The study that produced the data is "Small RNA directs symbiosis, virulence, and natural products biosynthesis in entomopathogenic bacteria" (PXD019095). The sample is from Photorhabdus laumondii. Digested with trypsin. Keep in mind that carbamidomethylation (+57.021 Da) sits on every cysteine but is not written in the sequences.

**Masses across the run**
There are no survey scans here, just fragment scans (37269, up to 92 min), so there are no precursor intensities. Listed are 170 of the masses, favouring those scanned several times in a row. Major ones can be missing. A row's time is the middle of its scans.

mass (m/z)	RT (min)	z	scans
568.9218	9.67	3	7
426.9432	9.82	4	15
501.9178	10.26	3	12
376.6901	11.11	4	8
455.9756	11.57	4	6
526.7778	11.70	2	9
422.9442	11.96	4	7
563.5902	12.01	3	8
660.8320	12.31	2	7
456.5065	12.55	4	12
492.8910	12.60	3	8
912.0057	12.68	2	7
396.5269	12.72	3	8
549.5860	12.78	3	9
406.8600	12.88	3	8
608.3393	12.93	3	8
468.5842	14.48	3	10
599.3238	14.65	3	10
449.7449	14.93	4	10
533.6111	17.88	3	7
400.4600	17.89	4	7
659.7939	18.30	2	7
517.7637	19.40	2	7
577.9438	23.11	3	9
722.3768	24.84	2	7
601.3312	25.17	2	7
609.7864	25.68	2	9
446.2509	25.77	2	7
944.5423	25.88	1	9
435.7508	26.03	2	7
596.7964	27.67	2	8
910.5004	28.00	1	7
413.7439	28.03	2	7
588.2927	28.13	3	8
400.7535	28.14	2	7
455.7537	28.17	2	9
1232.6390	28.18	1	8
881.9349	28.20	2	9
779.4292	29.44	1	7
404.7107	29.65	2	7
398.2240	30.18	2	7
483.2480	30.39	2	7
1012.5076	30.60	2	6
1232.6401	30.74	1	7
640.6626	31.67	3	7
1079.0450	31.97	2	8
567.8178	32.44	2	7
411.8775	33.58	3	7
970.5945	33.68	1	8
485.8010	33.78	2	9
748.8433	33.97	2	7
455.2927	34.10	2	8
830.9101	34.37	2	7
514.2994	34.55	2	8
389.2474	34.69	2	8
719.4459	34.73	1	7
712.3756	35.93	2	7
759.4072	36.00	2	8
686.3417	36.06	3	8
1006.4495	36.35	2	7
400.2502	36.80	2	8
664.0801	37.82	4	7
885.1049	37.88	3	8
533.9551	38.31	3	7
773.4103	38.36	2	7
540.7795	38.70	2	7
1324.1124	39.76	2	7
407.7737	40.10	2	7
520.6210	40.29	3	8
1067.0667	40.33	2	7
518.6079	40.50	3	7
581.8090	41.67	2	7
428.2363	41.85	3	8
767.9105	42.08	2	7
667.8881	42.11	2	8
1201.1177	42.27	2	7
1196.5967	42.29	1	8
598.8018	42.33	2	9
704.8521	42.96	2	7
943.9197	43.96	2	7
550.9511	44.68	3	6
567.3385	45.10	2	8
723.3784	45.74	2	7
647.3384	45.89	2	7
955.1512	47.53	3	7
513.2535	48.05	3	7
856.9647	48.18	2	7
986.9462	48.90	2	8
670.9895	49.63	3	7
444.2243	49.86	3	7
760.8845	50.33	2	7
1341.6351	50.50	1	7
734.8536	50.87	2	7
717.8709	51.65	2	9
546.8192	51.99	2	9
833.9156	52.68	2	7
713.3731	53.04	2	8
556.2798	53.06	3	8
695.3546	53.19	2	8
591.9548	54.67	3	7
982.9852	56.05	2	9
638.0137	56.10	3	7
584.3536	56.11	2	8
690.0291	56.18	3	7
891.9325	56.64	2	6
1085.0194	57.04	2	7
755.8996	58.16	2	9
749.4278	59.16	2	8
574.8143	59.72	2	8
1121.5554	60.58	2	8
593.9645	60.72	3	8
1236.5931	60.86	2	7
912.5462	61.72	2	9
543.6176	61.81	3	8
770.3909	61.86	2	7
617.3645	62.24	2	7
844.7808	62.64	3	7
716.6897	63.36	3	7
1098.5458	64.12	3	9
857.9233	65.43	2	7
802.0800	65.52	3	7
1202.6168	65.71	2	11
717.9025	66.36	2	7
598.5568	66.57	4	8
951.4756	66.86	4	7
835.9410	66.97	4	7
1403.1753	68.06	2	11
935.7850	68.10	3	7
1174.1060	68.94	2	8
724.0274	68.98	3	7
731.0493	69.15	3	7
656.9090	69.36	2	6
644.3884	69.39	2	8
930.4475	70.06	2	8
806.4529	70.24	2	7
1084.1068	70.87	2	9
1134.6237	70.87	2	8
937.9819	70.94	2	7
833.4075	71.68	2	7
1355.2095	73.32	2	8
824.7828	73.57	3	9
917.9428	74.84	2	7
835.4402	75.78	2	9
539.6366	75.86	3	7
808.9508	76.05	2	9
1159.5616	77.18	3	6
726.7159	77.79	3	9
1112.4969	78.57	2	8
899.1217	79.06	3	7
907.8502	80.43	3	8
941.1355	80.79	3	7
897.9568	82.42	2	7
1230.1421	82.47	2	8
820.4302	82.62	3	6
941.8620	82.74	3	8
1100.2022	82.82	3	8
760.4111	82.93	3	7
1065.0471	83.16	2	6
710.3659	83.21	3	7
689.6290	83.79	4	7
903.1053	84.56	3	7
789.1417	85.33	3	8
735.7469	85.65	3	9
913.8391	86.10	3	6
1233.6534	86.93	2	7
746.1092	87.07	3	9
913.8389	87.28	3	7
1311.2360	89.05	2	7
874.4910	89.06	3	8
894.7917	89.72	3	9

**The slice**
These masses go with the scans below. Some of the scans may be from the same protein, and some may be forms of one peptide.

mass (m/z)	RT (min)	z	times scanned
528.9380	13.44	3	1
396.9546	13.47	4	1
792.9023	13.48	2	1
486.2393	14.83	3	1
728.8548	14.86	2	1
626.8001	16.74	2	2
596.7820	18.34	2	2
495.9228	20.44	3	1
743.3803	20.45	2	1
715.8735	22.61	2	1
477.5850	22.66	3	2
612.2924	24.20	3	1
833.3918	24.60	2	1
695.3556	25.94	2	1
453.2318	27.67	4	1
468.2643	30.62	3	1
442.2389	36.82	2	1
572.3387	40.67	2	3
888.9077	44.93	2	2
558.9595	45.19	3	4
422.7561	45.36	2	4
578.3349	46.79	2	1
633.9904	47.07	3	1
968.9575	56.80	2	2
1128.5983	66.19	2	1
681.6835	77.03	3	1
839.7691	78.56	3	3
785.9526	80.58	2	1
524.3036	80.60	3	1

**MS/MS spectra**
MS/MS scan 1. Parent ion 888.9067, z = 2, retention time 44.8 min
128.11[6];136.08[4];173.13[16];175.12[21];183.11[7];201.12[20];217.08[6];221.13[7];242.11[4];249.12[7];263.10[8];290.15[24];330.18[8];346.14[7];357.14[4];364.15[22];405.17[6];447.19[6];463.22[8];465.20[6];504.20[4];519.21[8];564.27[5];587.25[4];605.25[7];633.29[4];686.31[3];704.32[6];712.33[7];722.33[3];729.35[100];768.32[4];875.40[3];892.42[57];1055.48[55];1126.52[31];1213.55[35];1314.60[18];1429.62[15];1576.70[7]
Identified fragments: Imm-Y at 136.08; a2 at 173.13; y1 at 175.12; b2-H2O at 183.11; b2 at 201.12; DT internal at 217.08; TF-CO internal at 221.13; TF internal at 249.12; FD internal at 263.10; y2 at 290.15; b3-H2O at 330.18; TFD-H2O internal at 346.14; TFD internal at 364.15; y3 at 405.17; b4 at 463.22; TFDT internal at 465.20; y4 at 519.21; b5 at 564.27; b6-H2O at 633.29; b7-H2O at 704.32; y6-NH3 at 712.33; b7 at 722.33; y6 at 729.35; y7-NH3 at 875.40; y7 at 892.42; y8 at 1055.48; y9 at 1126.52; y10 at 1213.55; y11 at 1314.60; y12 at 1429.62; y13 at 1576.70
Proposed peptides:
* VTFDTSAYYPINDDR (confident)
From: Outer membrane protein assembly factor BamA (bamA, Q7N8N9)

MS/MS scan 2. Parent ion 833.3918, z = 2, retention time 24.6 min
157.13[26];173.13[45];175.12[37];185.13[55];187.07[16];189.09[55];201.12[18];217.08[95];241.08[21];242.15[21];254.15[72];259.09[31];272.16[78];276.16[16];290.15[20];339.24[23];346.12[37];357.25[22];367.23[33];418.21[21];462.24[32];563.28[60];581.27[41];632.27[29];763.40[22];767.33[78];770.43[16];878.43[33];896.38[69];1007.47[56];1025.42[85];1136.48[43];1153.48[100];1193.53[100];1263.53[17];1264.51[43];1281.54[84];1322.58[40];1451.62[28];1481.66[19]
Identified fragments: a2 at 157.13; SI-CO internal at 173.13; y1 at 175.12; b2 at 185.13; EG internal at 187.07; SI internal at 201.12; EE-H2O internal at 241.08; IQ internal at 242.15; b3-H2O at 254.15; EE internal at 259.09; b3 at 272.16; y2 at 290.15; b4-H2O at 367.23; y3 at 418.21; y4 at 581.27; y10-H2O²⁺ at 632.27; y6 at 767.33; y7 at 896.38; y8 at 1025.42; y9 at 1153.48; y10-H2O at 1263.53; y10-NH3 at 1264.51; y10 at 1281.54; y12 at 1481.66
Proposed peptides:
* LASIQQEEGEYQDR (confident)
From: Uncharacterized protein (GPY51_12595, A0A6L9JPF4)

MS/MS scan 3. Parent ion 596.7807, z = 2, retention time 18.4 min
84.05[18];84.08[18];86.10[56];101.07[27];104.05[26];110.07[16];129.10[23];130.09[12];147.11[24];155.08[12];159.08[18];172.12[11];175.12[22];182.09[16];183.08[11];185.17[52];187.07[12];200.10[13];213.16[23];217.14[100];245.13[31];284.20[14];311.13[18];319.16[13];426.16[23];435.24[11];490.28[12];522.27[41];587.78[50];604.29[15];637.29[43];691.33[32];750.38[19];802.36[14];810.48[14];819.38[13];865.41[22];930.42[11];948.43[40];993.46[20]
Identified fragments: Imm-E-H2O at 84.05; Imm-K-NH3 at 84.08; Imm-L/I at 86.10; Imm-Q at 101.07; Imm-M at 104.05; y1-H2O at 129.10; y1-NH3 at 130.09; y1 at 147.11; a2 at 217.14; b2 at 245.13; p-H2O²⁺ at 587.78; y6 at 604.29; y7 at 691.33; y8-NH3 at 802.36; y8 at 819.38; y9-H2O at 930.42; y9 at 948.43
Proposed peptides:
* MLEQSGGDLDK (confident)
From: Uncharacterized protein (GPY51_12595, A0A6L9JPF4)
Apparently also in the isolation window: QAQDIDSPYR [z=2] - y1 at 175.12; b2 at 200.10; y3 at 435.24; y4 at 522.27; y5 at 637.29; y6 at 750.38; y7 at 865.41; y8 at 993.46

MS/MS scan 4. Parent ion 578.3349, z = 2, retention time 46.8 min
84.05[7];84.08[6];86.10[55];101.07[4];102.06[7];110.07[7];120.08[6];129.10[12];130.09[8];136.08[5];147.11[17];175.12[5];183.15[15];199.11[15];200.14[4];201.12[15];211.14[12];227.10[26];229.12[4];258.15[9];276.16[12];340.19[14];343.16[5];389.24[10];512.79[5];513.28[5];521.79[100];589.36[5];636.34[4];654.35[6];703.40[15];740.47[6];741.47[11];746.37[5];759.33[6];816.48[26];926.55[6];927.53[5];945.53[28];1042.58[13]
Identified fragments: Imm-E-H2O at 84.05; Imm-K-NH3 at 84.08; Imm-L/I at 86.10; Imm-E at 102.06; y1-H2O at 129.10; y1-NH3 at 130.09; y1 at 147.11; a2 at 183.15; PE-CO internal at 199.11; SI internal at 201.12; b2 at 211.14; PE internal at 227.10; y2-H2O at 258.15; y2 at 276.16; b3 at 340.19; y3 at 389.24; y9-H2O²⁺ at 512.79; y9-NH3²⁺ at 513.28; y9²⁺ at 521.79; y5 at 589.36; b6-H2O at 636.34; b6 at 654.35; y6 at 703.40; y7 at 816.48; y8 at 945.53; y9 at 1042.58
Proposed peptides:
* LPELNSIIEK (confident)
From: Uncharacterized protein (GPY51_12595, A0A6L9JPF4)

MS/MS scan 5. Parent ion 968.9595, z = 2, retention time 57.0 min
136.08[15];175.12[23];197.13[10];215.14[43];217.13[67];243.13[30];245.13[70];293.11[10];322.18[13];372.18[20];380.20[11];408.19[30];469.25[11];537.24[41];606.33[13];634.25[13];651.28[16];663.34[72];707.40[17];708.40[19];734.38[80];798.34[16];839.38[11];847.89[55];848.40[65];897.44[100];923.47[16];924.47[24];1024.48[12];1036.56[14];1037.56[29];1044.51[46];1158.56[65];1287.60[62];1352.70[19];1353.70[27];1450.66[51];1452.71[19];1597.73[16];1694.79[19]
Identified fragments: Imm-Y at 136.08; y1 at 175.12; a2 at 215.14; PF-CO internal at 217.13; b2 at 243.13; PF internal at 245.13; YE internal at 293.11; b3-H2O at 322.18; PFY internal at 408.19; b4-H2O at 469.25; PFYE internal at 537.24; PFYEN internal at 651.28; y7 at 663.34; y8 at 734.38; PFYENF internal at 798.34; y15-NH3²⁺ at 839.38; y15²⁺ at 847.89; y15²⁺ iso1 at 848.40; y9 at 897.44; y10 at 1044.51; y11 at 1158.56; y12 at 1287.60; y13 at 1450.66; y14 at 1597.73; y15 at 1694.79
Proposed peptides:
* ELPFYENFYAGGSSTVR (confident)
From: Outer membrane protein assembly factor BamA (bamA, Q7N8N9)
Apparently also in the isolation window: ELELVDTVISEPLGGAHR [z=2] - b3 at 372.18; y7 at 707.40; y9 at 923.47; y10 at 1036.56

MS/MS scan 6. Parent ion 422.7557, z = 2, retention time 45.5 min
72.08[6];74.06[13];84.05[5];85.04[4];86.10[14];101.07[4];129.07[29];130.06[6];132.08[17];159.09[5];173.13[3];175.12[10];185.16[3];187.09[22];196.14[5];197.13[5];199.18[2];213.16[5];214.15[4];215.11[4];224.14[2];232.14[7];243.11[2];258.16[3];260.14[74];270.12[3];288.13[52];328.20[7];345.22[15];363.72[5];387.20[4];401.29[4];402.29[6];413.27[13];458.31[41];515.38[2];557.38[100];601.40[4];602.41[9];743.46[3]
Identified fragments: Imm-V at 72.08; a1 at 74.06; Imm-L/I at 86.10; Imm-W at 159.09; y1 at 175.12; VI-CO internal at 185.16; VI internal at 213.16; y2-NH3 at 215.11; y2 at 232.14; a2 at 260.14; b2-H2O at 270.12; b2 at 288.13; y3-NH3 at 328.20; y3 at 345.22; y6-NH3²⁺ at 363.72; b3 at 387.20; y4 at 458.31; y5 at 557.38; y6 at 743.46
Proposed peptides:
* TWVILGR (confident)
From: Outer membrane protein assembly factor BamA (bamA, Q7N8N9)

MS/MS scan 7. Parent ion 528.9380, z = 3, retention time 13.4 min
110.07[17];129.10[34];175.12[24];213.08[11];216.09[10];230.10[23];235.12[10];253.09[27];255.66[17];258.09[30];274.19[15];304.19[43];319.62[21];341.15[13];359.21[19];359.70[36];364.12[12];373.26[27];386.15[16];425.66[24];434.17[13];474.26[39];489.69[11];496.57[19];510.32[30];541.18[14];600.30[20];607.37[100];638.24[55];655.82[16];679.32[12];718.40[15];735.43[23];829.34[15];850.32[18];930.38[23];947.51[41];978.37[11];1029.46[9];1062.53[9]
Identified fragments: Imm-H at 110.07; y1 at 175.12; y12²⁺ at 679.32; y7 at 829.34; y8 at 930.38; y9 at 1029.46
Proposed peptides:
* KVLSQVTSDDHEAR (fairly confident)
From: Uncharacterized protein (GPY51_12595, A0A6L9JPF4)

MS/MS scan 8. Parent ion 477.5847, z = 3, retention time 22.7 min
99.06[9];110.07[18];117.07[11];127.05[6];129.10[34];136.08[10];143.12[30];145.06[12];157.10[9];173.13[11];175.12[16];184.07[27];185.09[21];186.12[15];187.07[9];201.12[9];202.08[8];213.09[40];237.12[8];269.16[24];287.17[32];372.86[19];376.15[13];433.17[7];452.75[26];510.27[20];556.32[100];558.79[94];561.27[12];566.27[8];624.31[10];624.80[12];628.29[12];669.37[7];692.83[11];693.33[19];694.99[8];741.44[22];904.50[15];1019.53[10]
Identified fragments: a2 at 117.07; b2-H2O at 127.05; Imm-Y at 136.08; b2 at 145.06; y1 at 175.12; b3-H2O at 184.07; PD-CO internal at 185.09; GK internal at 186.12; b3 at 202.08; PD internal at 213.09; PDY internal at 376.15; PDYG internal at 433.17; y8²⁺ at 452.75; y9²⁺ at 510.27; y5 at 556.32; y10²⁺ at 558.79; PDYGK internal at 561.27; y7 at 741.44; y8 at 904.50; y9 at 1019.53
Proposed peptides:
* GSGIPDYGKPGNIR (confident)
From: Outer membrane protein assembly factor BamA (bamA, Q7N8N9)

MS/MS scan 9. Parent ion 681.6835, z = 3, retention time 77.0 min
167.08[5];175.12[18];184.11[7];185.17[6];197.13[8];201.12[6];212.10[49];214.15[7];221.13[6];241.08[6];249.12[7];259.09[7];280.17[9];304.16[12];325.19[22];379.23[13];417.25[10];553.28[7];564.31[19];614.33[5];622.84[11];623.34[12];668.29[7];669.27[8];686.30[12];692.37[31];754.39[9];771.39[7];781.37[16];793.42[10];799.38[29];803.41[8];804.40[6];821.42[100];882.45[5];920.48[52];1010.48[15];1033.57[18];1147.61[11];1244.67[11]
Identified fragments: y1 at 175.12; PN-CO internal at 184.11; PN internal at 212.10; a2 at 214.15; EE-H2O internal at 241.08; EE internal at 259.09; y2 at 304.16; LPN internal at 325.19; y3 at 417.25; y4 at 564.31; y10²⁺ at 622.84; y10²⁺ iso1 at 623.34; b6-H2O at 668.29; b6-NH3 at 669.27; b6 at 686.30; y5 at 692.37; a7 at 771.39; b7-H2O at 781.37; b7 at 799.38; y6-H2O at 803.41; y6-H2O iso1 at 804.40; y6 at 821.42; y7 at 920.48; b9 at 1010.48; y8 at 1033.57; y9 at 1147.61; y10 at 1244.67
Proposed peptides:
* QLEEEGLPNLVEQFIER (confident)
From: Uncharacterized protein (GPY51_12595, A0A6L9JPF4)

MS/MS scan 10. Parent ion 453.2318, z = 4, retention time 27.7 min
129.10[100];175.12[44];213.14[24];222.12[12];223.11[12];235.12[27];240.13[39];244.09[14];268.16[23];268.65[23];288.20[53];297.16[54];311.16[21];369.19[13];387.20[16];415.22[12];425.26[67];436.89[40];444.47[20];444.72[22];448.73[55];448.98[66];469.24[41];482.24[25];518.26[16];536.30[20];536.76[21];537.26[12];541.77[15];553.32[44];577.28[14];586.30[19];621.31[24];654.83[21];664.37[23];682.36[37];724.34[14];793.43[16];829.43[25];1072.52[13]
Identified fragments: y1 at 175.12; y3²⁺ at 213.14; PH internal at 235.12; b2-H2O at 240.13; NE internal at 244.09; y4-NH3²⁺ at 268.65; y2 at 288.20; b5-H2O²⁺ at 311.16; b3-H2O at 387.20; y6²⁺ at 415.22; y3 at 425.26; y10³⁺ at 436.89; p-H2O⁴⁺ at 448.73; p-NH3⁴⁺ at 448.98; y11³⁺ at 469.24; b8-H2O²⁺ at 482.24; y12³⁺ at 518.26; y4-NH3 at 536.30; y8²⁺ at 536.76; y8²⁺ iso1 at 537.26; y4 at 553.32; PHVNE internal at 577.28; y9²⁺ at 586.30; b5-H2O at 621.31; y10²⁺ at 654.83; y5 at 682.36; PHVNEF internal at 724.34; y6 at 829.43; y8 at 1072.52
Proposed peptides:
* EKFPHVNEFEQHLR (confident)
From: Uncharacterized protein (GPY51_12595, A0A6L9JPF4)

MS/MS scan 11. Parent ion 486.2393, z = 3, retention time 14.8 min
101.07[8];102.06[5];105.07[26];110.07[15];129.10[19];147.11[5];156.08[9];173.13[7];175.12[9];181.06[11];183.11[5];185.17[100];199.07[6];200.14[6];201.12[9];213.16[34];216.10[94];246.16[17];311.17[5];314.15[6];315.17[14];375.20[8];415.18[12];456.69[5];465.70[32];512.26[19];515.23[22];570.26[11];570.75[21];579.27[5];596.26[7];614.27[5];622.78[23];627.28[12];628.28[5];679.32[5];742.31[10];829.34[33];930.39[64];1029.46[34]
Relative to scan 7, the neutral mass is about 128.10 Da lighter. The peaks in common include that scan's y1, y7, y8, y9 and y12²⁺.
Identified fragments: Imm-Q at 101.07; Imm-E at 102.06; Imm-H at 110.07; LS-CO internal at 173.13; y1 at 175.12; LS-H2O internal at 183.11; a2 at 185.17; LS internal at 201.12; b2 at 213.16; SQ internal at 216.10; y2 at 246.16; y5²⁺ at 314.15; SQV internal at 315.17; y3 at 375.20; y7²⁺ at 415.18; y8-H2O²⁺ at 456.69; y8²⁺ at 465.70; y4 at 512.26; y9²⁺ at 515.23; y10-H2O²⁺ at 570.26; y10-NH3²⁺ at 570.75; y10²⁺ at 579.27; y11-NH3²⁺ at 614.27; y11²⁺ at 622.78; y5 at 627.28; y5 iso1 at 628.28; y12²⁺ at 679.32; y6 at 742.31; y7 at 829.34; y8 at 930.39; y9 at 1029.46
Proposed peptides:
* VLSQVTSDDHEAR (confident)
From: Uncharacterized protein (GPY51_12595, A0A6L9JPF4)

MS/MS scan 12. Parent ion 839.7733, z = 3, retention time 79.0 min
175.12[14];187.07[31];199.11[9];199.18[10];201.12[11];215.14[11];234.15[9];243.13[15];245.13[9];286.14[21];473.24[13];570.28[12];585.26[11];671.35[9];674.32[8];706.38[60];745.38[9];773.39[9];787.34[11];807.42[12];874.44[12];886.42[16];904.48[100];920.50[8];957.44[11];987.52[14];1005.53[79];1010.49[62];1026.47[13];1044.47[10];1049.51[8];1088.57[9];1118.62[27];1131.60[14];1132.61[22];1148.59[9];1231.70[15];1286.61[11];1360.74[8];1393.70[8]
Identified fragments: b2 at 187.07; TP internal at 199.11; SL internal at 201.12; IT internal at 215.14; y2 at 234.15; LE internal at 243.13; PF internal at 245.13; b3 at 286.14; PFLD internal at 473.24; b7 at 585.26; PTPFLD internal at 671.35; y6 at 706.38; b9 at 787.34; b10 at 886.42; y8 at 904.48; b11 at 957.44; y9-H2O at 987.52; y9 at 1005.53; b12-H2O at 1026.47; y10 at 1118.62; y11 at 1231.70; b14 at 1286.61; y12 at 1360.74
Proposed peptides:
* DAVGGNAMAVASLELITPTPFLDSK (confident)
From: Outer membrane protein assembly factor BamA (bamA, Q7N8N9)

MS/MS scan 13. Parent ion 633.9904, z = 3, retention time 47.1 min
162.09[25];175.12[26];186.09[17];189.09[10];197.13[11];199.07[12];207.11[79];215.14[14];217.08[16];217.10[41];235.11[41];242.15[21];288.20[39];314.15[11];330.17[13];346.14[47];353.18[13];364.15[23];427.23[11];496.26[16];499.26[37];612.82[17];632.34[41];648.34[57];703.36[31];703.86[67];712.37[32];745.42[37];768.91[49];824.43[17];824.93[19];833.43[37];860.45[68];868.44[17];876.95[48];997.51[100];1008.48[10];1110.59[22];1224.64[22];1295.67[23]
Identified fragments: y1 at 175.12; AN internal at 186.09; SE-CO internal at 189.09; SE-H2O internal at 199.07; a2 at 207.11; SE internal at 217.08; b2-H2O at 217.10; b2 at 235.11; LQ internal at 242.15; y2 at 288.20; QAN internal at 314.15; SEL internal at 330.17; b3-H2O at 346.14; b3 at 364.15; LQAN internal at 427.23; y8²⁺ at 499.26; y10²⁺ at 612.82; y5 at 632.34; y11²⁺ at 648.34; y12-H2O²⁺ at 703.36; y12-NH3²⁺ at 703.86; y12²⁺ at 712.37; y6 at 745.42; y13²⁺ at 768.91; y14-H2O²⁺ at 824.43; y14-NH3²⁺ at 824.93; y14²⁺ at 833.43; y7 at 860.45; y15-NH3²⁺ at 868.44; y15²⁺ at 876.95; y8 at 997.51; y9 at 1110.59; y10 at 1224.64; y11 at 1295.67
Proposed peptides:
* FSELQANIHDISQEIR (confident)
From: Uncharacterized protein (GPY51_12595, A0A6L9JPF4)

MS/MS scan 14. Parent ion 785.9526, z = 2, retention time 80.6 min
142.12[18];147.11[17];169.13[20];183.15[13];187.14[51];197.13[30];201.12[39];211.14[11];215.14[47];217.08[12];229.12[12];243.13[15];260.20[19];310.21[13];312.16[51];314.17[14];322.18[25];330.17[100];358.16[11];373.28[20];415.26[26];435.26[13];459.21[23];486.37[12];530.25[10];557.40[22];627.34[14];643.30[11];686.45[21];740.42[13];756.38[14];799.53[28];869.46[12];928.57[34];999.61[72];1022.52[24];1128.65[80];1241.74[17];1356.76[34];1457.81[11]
Identified fragments: y1 at 147.11; a2 at 187.14; b2-H2O at 197.13; DI-CO internal at 201.12; b2 at 215.14; TD internal at 217.08; DI internal at 229.12; IE internal at 243.13; y2 at 260.20; b3-H2O at 312.16; IEA internal at 314.17; b3 at 330.17; DIE internal at 358.16; y3 at 373.28; TDIE internal at 459.21; y4 at 486.37; y5 at 557.40; y6 at 686.45; y7 at 799.53; y8 at 928.57; y9 at 999.61; y10 at 1128.65; y11 at 1241.74; y12 at 1356.76; y13 at 1457.81
Proposed peptides:
* ITDIEAELEALLLK (confident)
From: Uncharacterized protein (GPY51_12595, A0A6L9JPF4)

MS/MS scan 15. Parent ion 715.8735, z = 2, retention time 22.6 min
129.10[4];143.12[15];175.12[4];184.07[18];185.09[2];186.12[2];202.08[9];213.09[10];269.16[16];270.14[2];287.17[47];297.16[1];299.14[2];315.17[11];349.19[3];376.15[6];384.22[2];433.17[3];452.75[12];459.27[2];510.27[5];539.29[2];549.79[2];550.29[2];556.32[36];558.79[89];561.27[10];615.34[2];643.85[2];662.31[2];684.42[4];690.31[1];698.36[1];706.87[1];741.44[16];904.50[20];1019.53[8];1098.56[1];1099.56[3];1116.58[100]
Same neutral mass as scan 8, in a different charge state and at about the same time. Shared peaks include that scan's y1, y5, y7, y8, y8²⁺, y9, y9²⁺ and y10²⁺.
Identified fragments: y1 at 175.12; b3-H2O at 184.07; PD-CO internal at 185.09; GK internal at 186.12; b3 at 202.08; PD internal at 213.09; a4 at 287.17; b4-H2O at 297.16; b4 at 315.17; YGK internal at 349.19; PDY internal at 376.15; PDYG internal at 433.17; y8²⁺ at 452.75; y4 at 459.27; y9²⁺ at 510.27; y5-NH3 at 539.29; y10-H2O²⁺ at 549.79; y10-NH3²⁺ at 550.29; y5 at 556.32; y10²⁺ at 558.79; PDYGK internal at 561.27; y11²⁺ at 615.34; y12²⁺ at 643.85; a7 at 662.31; y6 at 684.42; b7 at 690.31; p-H2O²⁺ at 706.87; y7 at 741.44; y8 at 904.50; y9 at 1019.53; y10-H2O at 1098.56; y10-NH3 at 1099.56; y10 at 1116.58
Proposed peptides:
* GSGIPDYGKPGNIR (confident)
From: Outer membrane protein assembly factor BamA (bamA, Q7N8N9)

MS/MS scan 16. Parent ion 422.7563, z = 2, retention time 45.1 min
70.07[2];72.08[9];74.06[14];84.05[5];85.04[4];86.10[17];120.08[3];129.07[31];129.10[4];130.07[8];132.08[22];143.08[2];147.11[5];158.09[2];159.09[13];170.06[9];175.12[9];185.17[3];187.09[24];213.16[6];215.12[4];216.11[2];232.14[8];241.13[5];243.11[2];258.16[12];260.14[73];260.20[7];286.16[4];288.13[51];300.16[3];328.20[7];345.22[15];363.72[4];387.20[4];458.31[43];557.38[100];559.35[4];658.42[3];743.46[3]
The same precursor as scan 6 and at about the same time. Recurring here: scan 6's b2, b3, y1, y2, y3, y4, y5 and y6.
Identified fragments: Imm-V at 72.08; a1 at 74.06; Imm-L/I at 86.10; y1-NH3 at 158.09; Imm-W at 159.09; y1 at 175.12; VI-CO internal at 185.17; VI internal at 213.16; y2-NH3 at 215.12; y2 at 232.14; WV-CO internal at 258.16; a2 at 260.14; WV internal at 286.16; b2 at 288.13; y3-NH3 at 328.20; y3 at 345.22; y6-NH3²⁺ at 363.72; b3 at 387.20; y4 at 458.31; y5 at 557.38; y6 at 743.46
Proposed peptides:
* TWVILGR (confident)
From: Outer membrane protein assembly factor BamA (bamA, Q7N8N9)

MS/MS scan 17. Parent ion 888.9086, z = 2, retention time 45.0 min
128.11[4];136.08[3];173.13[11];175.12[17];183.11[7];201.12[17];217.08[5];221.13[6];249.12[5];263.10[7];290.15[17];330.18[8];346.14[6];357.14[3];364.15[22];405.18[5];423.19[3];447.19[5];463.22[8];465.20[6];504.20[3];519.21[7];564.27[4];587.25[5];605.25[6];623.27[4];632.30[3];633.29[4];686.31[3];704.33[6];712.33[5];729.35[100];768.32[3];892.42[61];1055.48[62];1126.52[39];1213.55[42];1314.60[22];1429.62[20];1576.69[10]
The same precursor as scan 1 and at about the same time. Shared peaks include scan 1's y6, y7, y8, y9, y10, y11, y12 and y13.
Identified fragments: Imm-Y at 136.08; a2 at 173.13; y1 at 175.12; b2-H2O at 183.11; b2 at 201.12; DT internal at 217.08; TF-CO internal at 221.13; TF internal at 249.12; FD internal at 263.10; y2 at 290.15; b3-H2O at 330.18; TFD-H2O internal at 346.14; TFD internal at 364.15; y3 at 405.18; TSAY internal at 423.19; b4 at 463.22; TFDT internal at 465.20; y4 at 519.21; b5 at 564.27; y5 at 632.30; b6-H2O at 633.29; b7-H2O at 704.33; y6-NH3 at 712.33; y6 at 729.35; y7 at 892.42; y8 at 1055.48; y9 at 1126.52; y10 at 1213.55; y11 at 1314.60; y12 at 1429.62; y13 at 1576.69
Proposed peptides:
* VTFDTSAYYPINDDR (confident)
From: Outer membrane protein assembly factor BamA (bamA, Q7N8N9)

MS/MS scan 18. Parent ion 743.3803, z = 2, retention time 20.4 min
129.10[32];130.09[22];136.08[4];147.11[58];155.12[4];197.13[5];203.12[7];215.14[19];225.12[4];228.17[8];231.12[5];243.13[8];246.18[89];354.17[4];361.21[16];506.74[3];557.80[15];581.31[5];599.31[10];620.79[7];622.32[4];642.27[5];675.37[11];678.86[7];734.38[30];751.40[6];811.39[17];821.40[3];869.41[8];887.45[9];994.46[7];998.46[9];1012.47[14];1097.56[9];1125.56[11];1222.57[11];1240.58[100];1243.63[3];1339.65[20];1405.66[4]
Identified fragments: y1-H2O at 129.10; y1-NH3 at 130.09; y1 at 147.11; a2 at 215.14; b2-H2O at 225.12; y2-H2O at 228.17; b2 at 243.13; y2 at 246.18; b3-H2O at 354.17; y3 at 361.21; b9²⁺ at 506.74; y10²⁺ at 557.80; b5-H2O at 581.31; b5 at 599.31; b11²⁺ at 620.79; y11²⁺ at 622.32; PDSNID internal at 642.27; y6 at 675.37; y12²⁺ at 678.86; p-H2O²⁺ at 734.38; b7 at 811.39; y8 at 887.45; b9-H2O at 994.46; b9 at 1012.47; y10-NH3 at 1097.56; b10 at 1125.56; b11-H2O at 1222.57; b11 at 1240.58; y11 at 1243.63; b12 at 1339.65
Proposed peptides:
* EIEARPDSNIDVK (confident)
From: Uncharacterized protein (GPY51_12595, A0A6L9JPF4)

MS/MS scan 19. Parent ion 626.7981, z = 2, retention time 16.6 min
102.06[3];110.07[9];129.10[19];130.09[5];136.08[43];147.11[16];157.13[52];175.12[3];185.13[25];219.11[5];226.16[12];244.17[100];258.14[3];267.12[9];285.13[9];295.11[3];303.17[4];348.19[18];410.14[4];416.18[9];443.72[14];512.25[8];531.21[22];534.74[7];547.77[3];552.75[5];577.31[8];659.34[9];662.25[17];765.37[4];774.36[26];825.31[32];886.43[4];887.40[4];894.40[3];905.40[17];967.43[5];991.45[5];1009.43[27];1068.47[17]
Identified fragments: y1-H2O at 129.10; y1-NH3 at 130.09; Imm-Y at 136.08; y1 at 147.11; a2 at 157.13; b2 at 185.13; y2-H2O at 226.16; y2 at 244.17; YM-CO internal at 267.12; YM internal at 295.11; b3 at 348.19; YMN[Deamidated] internal at 410.14; N[Deamidated]GKD internal at 416.18; y9²⁺ at 534.74; y6 at 659.34; y7 at 774.36; b8 at 894.40; y8 at 905.40; b9 at 1009.43; y9 at 1068.47
Proposed peptides:
* AIYMN[Deamidated]GKDDPK (confident)
From: Outer membrane protein assembly factor BamA (bamA, Q7N8N9)

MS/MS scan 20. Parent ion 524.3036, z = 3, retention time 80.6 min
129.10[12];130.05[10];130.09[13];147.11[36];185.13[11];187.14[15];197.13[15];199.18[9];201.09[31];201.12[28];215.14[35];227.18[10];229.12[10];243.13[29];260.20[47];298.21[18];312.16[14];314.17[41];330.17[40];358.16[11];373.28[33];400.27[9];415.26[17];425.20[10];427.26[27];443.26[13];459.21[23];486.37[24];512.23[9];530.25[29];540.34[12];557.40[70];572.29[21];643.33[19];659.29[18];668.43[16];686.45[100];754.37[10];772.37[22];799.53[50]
Same neutral mass as scan 14, in a different charge state and at about the same time. The peaks in common include that scan's b3, y1, y2, y3, y4, y5, y6 and y7.
Identified fragments: y1-H2O at 129.10; y1-NH3 at 130.09; y1 at 147.11; AL internal at 185.13; y3²⁺ at 187.14; b2-H2O at 197.13; LL-CO internal at 199.18; EA internal at 201.09; DI-CO internal at 201.12; b2 at 215.14; LL internal at 227.18; DI internal at 229.12; IE internal at 243.13; y2 at 260.20; ALL internal at 298.21; b3-H2O at 312.16; IEA internal at 314.17; b3 at 330.17; DIE internal at 358.16; y3 at 373.28; y7²⁺ at 400.27; LEAL internal at 427.26; TDIE internal at 459.21; y4 at 486.37; y5 at 557.40; b5 at 572.29; b6 at 643.33; y6-H2O at 668.43; y6 at 686.45; b7-H2O at 754.37; b7 at 772.37; y7 at 799.53
Proposed peptides:
* ITDIEAELEALLLK (confident)
From: Uncharacterized protein (GPY51_12595, A0A6L9JPF4)

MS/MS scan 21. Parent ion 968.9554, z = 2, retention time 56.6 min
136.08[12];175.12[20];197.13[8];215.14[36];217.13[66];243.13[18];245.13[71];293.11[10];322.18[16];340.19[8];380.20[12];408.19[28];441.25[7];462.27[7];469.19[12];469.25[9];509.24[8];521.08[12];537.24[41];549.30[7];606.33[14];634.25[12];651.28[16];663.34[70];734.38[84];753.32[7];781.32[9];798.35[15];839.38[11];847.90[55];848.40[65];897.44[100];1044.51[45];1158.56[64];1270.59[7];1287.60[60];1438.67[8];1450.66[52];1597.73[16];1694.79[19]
The same precursor as scan 5 and at about the same time. Recurring here: scan 5's y9, y10, y11, y12, y13, y14, y15 and y15²⁺.
Identified fragments: Imm-Y at 136.08; y1 at 175.12; a2 at 215.14; PF-CO internal at 217.13; b2 at 243.13; PF internal at 245.13; YE internal at 293.11; b3-H2O at 322.18; b3 at 340.19; PFY internal at 408.19; y4 at 462.27; b4-H2O at 469.25; PFYE internal at 537.24; y5 at 549.30; PFYEN internal at 651.28; y7 at 663.34; y8 at 734.38; PFYENF internal at 798.35; y15-NH3²⁺ at 839.38; y15²⁺ at 847.90; y15²⁺ iso1 at 848.40; y9 at 897.44; y10 at 1044.51; y11 at 1158.56; y12 at 1287.60; y13 at 1450.66; y14 at 1597.73; y15 at 1694.79
Proposed peptides:
* ELPFYENFYAGGSSTVR (confident)
From: Outer membrane protein assembly factor BamA (bamA, Q7N8N9)

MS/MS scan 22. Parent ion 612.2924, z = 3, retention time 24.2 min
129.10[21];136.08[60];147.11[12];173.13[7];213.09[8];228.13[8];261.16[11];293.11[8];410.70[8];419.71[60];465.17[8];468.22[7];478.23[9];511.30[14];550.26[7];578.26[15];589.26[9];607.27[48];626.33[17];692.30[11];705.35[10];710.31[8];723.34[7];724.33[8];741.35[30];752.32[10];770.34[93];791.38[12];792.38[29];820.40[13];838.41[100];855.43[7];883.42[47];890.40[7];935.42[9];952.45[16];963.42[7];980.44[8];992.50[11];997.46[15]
Identified fragments: nothing assigned
Proposed peptides: unknown

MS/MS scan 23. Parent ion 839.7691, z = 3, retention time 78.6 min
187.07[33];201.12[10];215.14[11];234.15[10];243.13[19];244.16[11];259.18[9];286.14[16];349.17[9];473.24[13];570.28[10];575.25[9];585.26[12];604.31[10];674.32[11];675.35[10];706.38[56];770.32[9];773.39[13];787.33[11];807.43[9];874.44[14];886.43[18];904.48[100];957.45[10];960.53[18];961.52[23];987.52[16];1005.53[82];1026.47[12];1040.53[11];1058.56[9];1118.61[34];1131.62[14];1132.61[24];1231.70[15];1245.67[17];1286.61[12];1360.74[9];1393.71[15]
The same precursor as scan 12 and at about the same time. Recurring here: scan 12's b14, y2, y6, y8, y9, y10, y11 and y12.
Identified fragments: b2 at 187.07; SL internal at 201.12; IT internal at 215.14; y2 at 234.15; LE internal at 243.13; b3 at 286.14; y3 at 349.17; PFLD internal at 473.24; b7 at 585.26; y6 at 706.38; b9-NH3 at 770.32; b9 at 787.33; y7 at 807.43; y8 at 904.48; b11 at 957.45; y9-H2O at 987.52; y9 at 1005.53; b12-H2O at 1026.47; y10 at 1118.61; y11 at 1231.70; b14 at 1286.61; y12 at 1360.74
Proposed peptides:
* DAVGGNAMAVASLELITPTPFLDSK (confident)
From: Outer membrane protein assembly factor BamA (bamA, Q7N8N9)

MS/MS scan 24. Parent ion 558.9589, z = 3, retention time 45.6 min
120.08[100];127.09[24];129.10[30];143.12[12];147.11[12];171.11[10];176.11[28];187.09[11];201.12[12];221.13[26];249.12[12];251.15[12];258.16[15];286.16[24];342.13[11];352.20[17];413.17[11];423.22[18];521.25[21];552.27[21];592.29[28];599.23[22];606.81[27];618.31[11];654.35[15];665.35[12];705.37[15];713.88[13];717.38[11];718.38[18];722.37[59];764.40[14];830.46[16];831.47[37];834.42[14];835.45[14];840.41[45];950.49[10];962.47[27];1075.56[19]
Identified fragments: Imm-F at 120.08; y1-H2O at 129.10; LG-CO internal at 143.12; y1 at 147.11; LG internal at 171.11; PDE internal at 342.13; PDEA internal at 413.17; y3 at 423.22; y4 at 552.27; PDEAAD internal at 599.23; b12-NH3²⁺ at 618.31; b6 at 654.35; y5 at 665.35; y6 at 722.37; y7 at 835.45; b8 at 840.41; y8 at 950.49
Proposed peptides:
* KLPDEAADLGIEFEK (confident)
From: Uncharacterized protein (GPY51_12595, A0A6L9JPF4)
Apparently also in the isolation window: FTTIHIQELACVSR [z=3] - b2 at 249.12; y4 at 521.25; y5 at 592.29; y6 at 705.37; y7 at 834.42; y8 at 962.47; y9 at 1075.56

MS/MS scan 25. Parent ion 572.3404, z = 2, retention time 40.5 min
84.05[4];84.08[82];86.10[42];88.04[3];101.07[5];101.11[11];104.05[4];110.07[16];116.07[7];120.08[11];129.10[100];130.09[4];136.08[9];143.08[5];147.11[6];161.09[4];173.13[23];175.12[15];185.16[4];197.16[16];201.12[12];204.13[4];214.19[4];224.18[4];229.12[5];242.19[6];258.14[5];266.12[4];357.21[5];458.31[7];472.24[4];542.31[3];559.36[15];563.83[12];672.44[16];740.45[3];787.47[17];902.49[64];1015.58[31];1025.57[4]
Identified fragments: Imm-K-NH3 at 84.08; Imm-L/I at 86.10; Imm-D at 88.04; a1 at 101.11; y1 at 175.12; ID-CO internal at 201.12; a2 at 214.19; b2-H2O at 224.18; ID internal at 229.12; b2 at 242.19; b3 at 357.21; y4 at 458.31; b4 at 472.24; y5 at 559.36; p-NH3²⁺ at 563.83; y6 at 672.44; y7 at 787.47; y8 at 902.49; y9 at 1015.58
Proposed peptides:
* KIDDLTGLIR (confident)
From: Uncharacterized protein (GPY51_12595, A0A6L9JPF4)

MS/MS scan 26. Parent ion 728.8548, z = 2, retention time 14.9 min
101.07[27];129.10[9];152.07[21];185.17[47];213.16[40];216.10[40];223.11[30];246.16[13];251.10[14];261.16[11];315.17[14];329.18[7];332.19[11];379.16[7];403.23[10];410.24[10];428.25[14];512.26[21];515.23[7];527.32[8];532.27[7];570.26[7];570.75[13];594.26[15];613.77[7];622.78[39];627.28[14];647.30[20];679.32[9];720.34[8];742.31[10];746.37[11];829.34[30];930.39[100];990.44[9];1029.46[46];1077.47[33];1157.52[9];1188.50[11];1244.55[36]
The same neutral mass as scan 11, in a different charge state and at about the same time. Shared peaks include that scan's y5, y6, y7, y8, y9, y9²⁺, y11²⁺ and y12²⁺.
Identified fragments: Imm-Q at 101.07; a2 at 185.17; b2 at 213.16; SQ internal at 216.10; y2 at 246.16; SQV internal at 315.17; LSQ internal at 329.18; b4-H2O at 410.24; b4 at 428.25; y4 at 512.26; y9²⁺ at 515.23; b5 at 527.32; y10-H2O²⁺ at 570.26; y10-NH3²⁺ at 570.75; y11-H2O²⁺ at 613.77; y11²⁺ at 622.78; y5 at 627.28; y12²⁺ at 679.32; p-NH3²⁺ at 720.34; y6 at 742.31; y7 at 829.34; y8 at 930.39; y9 at 1029.46; y10 at 1157.52; y11 at 1244.55
Proposed peptides:
* VLSQVTSDDHEAR (confident)
From: Uncharacterized protein (GPY51_12595, A0A6L9JPF4)

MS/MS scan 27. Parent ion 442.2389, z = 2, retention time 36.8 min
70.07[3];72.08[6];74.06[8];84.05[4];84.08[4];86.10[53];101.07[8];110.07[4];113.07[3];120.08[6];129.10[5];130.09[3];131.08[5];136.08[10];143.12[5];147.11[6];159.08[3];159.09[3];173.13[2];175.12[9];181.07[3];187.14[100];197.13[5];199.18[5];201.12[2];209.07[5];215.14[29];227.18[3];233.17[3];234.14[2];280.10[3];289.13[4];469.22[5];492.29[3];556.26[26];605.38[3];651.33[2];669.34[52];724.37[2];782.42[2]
Identified fragments: a1 at 74.06; Imm-L/I at 86.10; Imm-Y at 136.08; LS-CO internal at 173.13; y1 at 175.12; a2 at 187.14; b2-H2O at 197.13; LL-CO internal at 199.18; LS internal at 201.12; b2 at 215.14; LL internal at 227.18; y2-NH3 at 289.13; y3 at 469.22; y4 at 556.26; y5-H2O at 651.33; y5 at 669.34; y6 at 782.42
Proposed peptides:
* TLLSYMR (confident)
From: Uncharacterized protein (GPY51_12595, A0A6L9JPF4)

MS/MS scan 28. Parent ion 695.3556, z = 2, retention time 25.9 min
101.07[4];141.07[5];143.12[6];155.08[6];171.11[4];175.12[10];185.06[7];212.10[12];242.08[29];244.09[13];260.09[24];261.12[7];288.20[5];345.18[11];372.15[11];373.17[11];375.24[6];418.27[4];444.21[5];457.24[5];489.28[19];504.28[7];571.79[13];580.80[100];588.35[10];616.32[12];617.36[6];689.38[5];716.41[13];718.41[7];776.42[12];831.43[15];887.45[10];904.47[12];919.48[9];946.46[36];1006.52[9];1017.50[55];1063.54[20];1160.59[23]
Identified fragments: b2-H2O at 141.07; PG internal at 155.08; y1 at 175.12; b3-H2O at 212.10; y2 at 288.20; y3 at 375.24; y4 at 504.28; y11-H2O²⁺ at 571.79; y11²⁺ at 580.80; y12²⁺ at 616.32; y5 at 617.36; y6 at 718.41; y8 at 919.48; y9 at 1006.52; y10 at 1063.54; y11 at 1160.59
Proposed peptides:
* ASAPGSSNTLESLR (confident)
From: Uncharacterized protein (GPY51_12595, A0A6L9JPF4)
Apparently also in the isolation window: DSGLADDQVSNIR [z=2] - b3 at 260.09; b4 at 373.17; b5 at 444.21; y4 at 489.28; y5 at 588.35; y6 at 716.41; y7 at 831.43; y8 at 946.46; y9 at 1017.50

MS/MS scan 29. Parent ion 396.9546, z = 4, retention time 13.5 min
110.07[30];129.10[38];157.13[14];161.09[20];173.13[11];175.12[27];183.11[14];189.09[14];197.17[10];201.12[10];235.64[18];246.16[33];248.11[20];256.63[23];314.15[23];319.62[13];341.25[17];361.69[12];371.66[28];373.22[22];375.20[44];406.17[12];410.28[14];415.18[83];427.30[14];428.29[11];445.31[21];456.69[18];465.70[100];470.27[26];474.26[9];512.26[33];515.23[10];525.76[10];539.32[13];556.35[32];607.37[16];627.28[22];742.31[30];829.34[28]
Relative to scan 11, the neutral mass is about 128.09 Da heavier. Recurring here: that scan's y4, y5, y5²⁺, y6, y7, y7²⁺, y8²⁺ and y9²⁺. Shifted by that mass: scan 11's b2 to 341.25 (b3 here).
Identified fragments: Imm-H at 110.07; TS-CO internal at 161.09; LS-CO internal at 173.13; y1 at 175.12; LS-H2O internal at 183.11; TS internal at 189.09; LS internal at 201.12; y2 at 246.16; y6³⁺ at 248.11; y4²⁺ at 256.63; y5²⁺ at 314.15; b3 at 341.25; y6²⁺ at 371.66; y3 at 375.20; y7-H2O²⁺ at 406.17; b4-H2O at 410.28; y7²⁺ at 415.18; b4 at 428.29; y8-H2O²⁺ at 456.69; y8²⁺ at 465.70; y4 at 512.26; y9²⁺ at 515.23; b5-NH3 at 539.32; b5 at 556.35; y5 at 627.28; y6 at 742.31; y7 at 829.34
Proposed peptides:
* KVLSQVTSDDHEAR (confident)
From: Uncharacterized protein (GPY51_12595, A0A6L9JPF4)

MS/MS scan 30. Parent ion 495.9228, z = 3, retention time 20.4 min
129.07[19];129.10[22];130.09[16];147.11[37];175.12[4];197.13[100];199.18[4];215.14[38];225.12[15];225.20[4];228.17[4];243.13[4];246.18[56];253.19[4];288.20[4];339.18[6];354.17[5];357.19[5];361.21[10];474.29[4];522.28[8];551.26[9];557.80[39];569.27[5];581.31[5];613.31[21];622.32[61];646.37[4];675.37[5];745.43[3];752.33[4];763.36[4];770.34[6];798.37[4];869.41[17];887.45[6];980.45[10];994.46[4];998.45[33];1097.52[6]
Same neutral mass as scan 18, at another charge and at about the same time. Shared peaks include that scan's b2, y1, y2, y3, y6, y8, y10²⁺ and y11²⁺.
Identified fragments: y1-H2O at 129.10; y1-NH3 at 130.09; y1 at 147.11; a2 at 215.14; b2-H2O at 225.12; y2-H2O at 228.17; b2 at 243.13; y2 at 246.18; EAR-H2O internal at 339.18; b3-H2O at 354.17; EAR internal at 357.19; y3 at 361.21; y4 at 474.29; y9²⁺ at 522.28; y10²⁺ at 557.80; b5-H2O at 581.31; y11-H2O²⁺ at 613.31; y11²⁺ at 622.32; y6 at 675.37; y8 at 887.45; b9-H2O at 994.46
Proposed peptides:
* EIEARPDSNIDVK (confident)
From: Uncharacterized protein (GPY51_12595, A0A6L9JPF4)

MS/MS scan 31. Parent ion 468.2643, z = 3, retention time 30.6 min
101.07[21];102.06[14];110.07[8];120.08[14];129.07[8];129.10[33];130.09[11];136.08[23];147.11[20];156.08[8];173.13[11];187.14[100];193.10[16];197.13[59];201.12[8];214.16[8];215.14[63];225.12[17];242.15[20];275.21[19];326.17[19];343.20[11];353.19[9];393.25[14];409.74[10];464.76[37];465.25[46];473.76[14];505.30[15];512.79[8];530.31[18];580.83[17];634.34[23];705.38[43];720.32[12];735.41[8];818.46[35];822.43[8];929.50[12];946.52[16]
Identified fragments: Imm-Q at 101.07; a1 at 102.06; y1-H2O at 129.10; y1-NH3 at 130.09; y1 at 147.11; LQ-CO internal at 214.16; a2 at 215.14; b2-H2O at 225.12; LQ internal at 242.15; y2 at 275.21; b3-H2O at 326.17; TLQ internal at 343.20; y6²⁺ at 353.19; y7²⁺ at 409.74; y8-H2O²⁺ at 464.76; y8-NH3²⁺ at 465.25; y8²⁺ at 473.76; y4 at 505.30; y9²⁺ at 530.31; y10²⁺ at 580.83; y5 at 634.34; y6 at 705.38; y7 at 818.46; y8-NH3 at 929.50; y8 at 946.52
Proposed peptides:
* ELTLQLAETEKK (confident)
From: Uncharacterized protein (GPY51_12595, A0A6L9JPF4)

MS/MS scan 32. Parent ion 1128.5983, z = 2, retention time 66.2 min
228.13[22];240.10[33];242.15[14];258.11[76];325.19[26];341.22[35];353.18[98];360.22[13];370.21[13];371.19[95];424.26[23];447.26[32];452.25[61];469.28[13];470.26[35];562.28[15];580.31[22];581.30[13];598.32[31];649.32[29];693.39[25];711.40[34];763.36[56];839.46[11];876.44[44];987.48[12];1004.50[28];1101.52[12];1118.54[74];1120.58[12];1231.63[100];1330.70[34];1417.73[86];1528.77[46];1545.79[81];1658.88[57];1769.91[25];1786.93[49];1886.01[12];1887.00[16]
Identified fragments: VQ internal at 228.13; b2-H2O at 240.10; QL internal at 242.15; b2 at 258.11; QLV internal at 341.22; b3-H2O at 353.18; y4 at 360.22; QIQ internal at 370.21; b3 at 371.19; y5 at 447.26; b4-H2O at 452.25; QLVQ internal at 469.28; b4 at 470.26; y6 at 562.28; b5-H2O at 580.31; b5 at 598.32; y7 at 649.32; b6-H2O at 693.39; b6 at 711.40; y8 at 763.36; b7 at 839.46; y9 at 876.44; y10-NH3 at 987.48; y10 at 1004.50; y11-NH3 at 1101.52; y11 at 1118.54; y12 at 1231.63; y13 at 1330.70; y14 at 1417.73; y15-NH3 at 1528.77; y15 at 1545.79; y16 at 1658.88; y17-NH3 at 1769.91; y17 at 1786.93; y18 at 1886.01; y18 iso1 at 1887.00
Proposed peptides:
* EQLVQIQSVLNQLNSDSGGVK (confident)
From: Uncharacterized protein (GPY51_12595, A0A6L9JPF4)

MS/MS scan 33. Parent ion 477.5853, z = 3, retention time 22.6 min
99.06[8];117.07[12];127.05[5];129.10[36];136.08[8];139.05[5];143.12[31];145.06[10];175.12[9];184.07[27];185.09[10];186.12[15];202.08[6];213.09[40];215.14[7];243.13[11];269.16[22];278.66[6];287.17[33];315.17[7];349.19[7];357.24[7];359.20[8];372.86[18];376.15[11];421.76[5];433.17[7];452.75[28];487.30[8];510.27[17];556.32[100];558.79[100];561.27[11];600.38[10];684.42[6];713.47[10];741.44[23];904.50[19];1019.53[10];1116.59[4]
Same neutral mass as scan 15, in a different charge state and at about the same time. The peaks in common include scan 15's y6, y7, y8, y8²⁺, y9, y9²⁺, y10 and y10²⁺.
Identified fragments: a2 at 117.07; b2-H2O at 127.05; Imm-Y at 136.08; b2 at 145.06; y1 at 175.12; b3-H2O at 184.07; PD-CO internal at 185.09; GK internal at 186.12; b3 at 202.08; PD internal at 213.09; y5²⁺ at 278.66; a4 at 287.17; b4 at 315.17; YGK internal at 349.19; PDY internal at 376.15; PDYG internal at 433.17; y8²⁺ at 452.75; y9²⁺ at 510.27; y5 at 556.32; y10²⁺ at 558.79; PDYGK internal at 561.27; y6 at 684.42; y7 at 741.44; y8 at 904.50; y9 at 1019.53; y10 at 1116.59
Proposed peptides:
* GSGIPDYGKPGNIR (confident)
From: Outer membrane protein assembly factor BamA (bamA, Q7N8N9)
Apparently also in the isolation window: LEILKPSR [z=2] - b2 at 243.13; y3 at 359.20; y4 at 487.30; y5 at 600.38; y6 at 713.47

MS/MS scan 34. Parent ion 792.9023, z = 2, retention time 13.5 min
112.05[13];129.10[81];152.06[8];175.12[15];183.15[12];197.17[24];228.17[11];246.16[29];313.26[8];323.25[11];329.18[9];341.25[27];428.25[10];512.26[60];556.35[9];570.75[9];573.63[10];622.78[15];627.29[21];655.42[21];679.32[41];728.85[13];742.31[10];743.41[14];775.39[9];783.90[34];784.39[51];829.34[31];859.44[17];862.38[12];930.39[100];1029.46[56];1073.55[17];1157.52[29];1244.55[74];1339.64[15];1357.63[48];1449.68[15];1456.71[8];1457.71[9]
Same neutral mass as scan 29, at another charge and at about the same time. The peaks in common include that scan's b3, b5, y1, y2, y4, y5, y6 and y7.
Identified fragments: y1 at 175.12; b2 at 228.17; y2 at 246.16; a3 at 313.26; b3-H2O at 323.25; LSQ internal at 329.18; b3 at 341.25; VLSQ internal at 428.25; y4 at 512.26; b5 at 556.35; y10-NH3²⁺ at 570.75; y11²⁺ at 622.78; y5 at 627.29; b6 at 655.42; y12²⁺ at 679.32; y13²⁺ at 728.85; y6 at 742.31; p-H2O²⁺ at 783.90; p-NH3²⁺ at 784.39; y7 at 829.34; y8 at 930.39; y9 at 1029.46; b10 at 1073.55; y10 at 1157.52; y11 at 1244.55; b12 at 1339.64; y12 at 1357.63; y13 at 1456.71; y13 iso1 at 1457.71
Proposed peptides:
* KVLSQVTSDDHEAR (confident)
From: Uncharacterized protein (GPY51_12595, A0A6L9JPF4)

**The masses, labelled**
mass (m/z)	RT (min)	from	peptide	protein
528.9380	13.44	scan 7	KVLSQVTSDDHEAR	Uncharacterized protein (A0A6L9JPF4)
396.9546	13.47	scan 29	KVLSQVTSDDHEAR	Uncharacterized protein (A0A6L9JPF4)
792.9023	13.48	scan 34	KVLSQVTSDDHEAR	Uncharacterized protein (A0A6L9JPF4)
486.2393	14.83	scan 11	VLSQVTSDDHEAR	Uncharacterized protein (A0A6L9JPF4)
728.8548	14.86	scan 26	VLSQVTSDDHEAR	Uncharacterized protein (A0A6L9JPF4)
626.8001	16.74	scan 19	AIYMN[Deamidated]GKDDPK	bamA
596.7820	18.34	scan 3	MLEQSGGDLDK	Uncharacterized protein (A0A6L9JPF4)
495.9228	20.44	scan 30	EIEARPDSNIDVK	Uncharacterized protein (A0A6L9JPF4)
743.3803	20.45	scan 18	EIEARPDSNIDVK	Uncharacterized protein (A0A6L9JPF4)
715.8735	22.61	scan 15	GSGIPDYGKPGNIR	bamA
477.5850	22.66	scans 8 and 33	GSGIPDYGKPGNIR	bamA
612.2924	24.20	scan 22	no label	-
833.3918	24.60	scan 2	LASIQQEEGEYQDR	Uncharacterized protein (A0A6L9JPF4)
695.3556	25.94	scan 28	ASAPGSSNTLESLR	Uncharacterized protein (A0A6L9JPF4)
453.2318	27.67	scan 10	EKFPHVNEFEQHLR	Uncharacterized protein (A0A6L9JPF4)
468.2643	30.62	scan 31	ELTLQLAETEKK	Uncharacterized protein (A0A6L9JPF4)
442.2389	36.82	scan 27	TLLSYMR	Uncharacterized protein (A0A6L9JPF4)
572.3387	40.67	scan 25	KIDDLTGLIR	Uncharacterized protein (A0A6L9JPF4)
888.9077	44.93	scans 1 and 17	VTFDTSAYYPINDDR	bamA
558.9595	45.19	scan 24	KLPDEAADLGIEFEK	Uncharacterized protein (A0A6L9JPF4)
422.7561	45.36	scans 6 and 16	TWVILGR	bamA
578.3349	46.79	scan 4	LPELNSIIEK	Uncharacterized protein (A0A6L9JPF4)
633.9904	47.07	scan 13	FSELQANIHDISQEIR	Uncharacterized protein (A0A6L9JPF4)
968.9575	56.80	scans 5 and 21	ELPFYENFYAGGSSTVR	bamA
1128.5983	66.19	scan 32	EQLVQIQSVLNQLNSDSGGVK	Uncharacterized protein (A0A6L9JPF4)
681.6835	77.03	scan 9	QLEEEGLPNLVEQFIER	Uncharacterized protein (A0A6L9JPF4)
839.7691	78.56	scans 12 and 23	DAVGGNAMAVASLELITPTPFLDSK	bamA
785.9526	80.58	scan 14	ITDIEAELEALLLK	Uncharacterized protein (A0A6L9JPF4)
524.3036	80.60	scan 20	ITDIEAELEALLLK	Uncharacterized protein (A0A6L9JPF4)

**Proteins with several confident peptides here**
- Scans 1, 5, 6, 8, 12, 15, 16, 17, 19, 21, 23 and 33: 6 peptides of Outer membrane protein assembly factor BamA (bamA, Q7N8N9). These scans cover residues 610-631, 644-660, 671-681, 688-712 and 741-754 of its 797 residues.
- Scans 2, 3, 4, 7, 9, 10, 11, 13, 14, 18, 20, 24, 25, 26, 27, 28, 29, 30, 31, 32 and 34: 16 peptides of Uncharacterized protein (GPY51_12595, A0A6L9JPF4). These scans cover residues 85-91, 222-231, 274-283, 314-327, 410-423, 431-459, 640-651, 698-708, 718-738, 847-863, 915-942, 956-969 and 1115-1129 of its 1131 residues.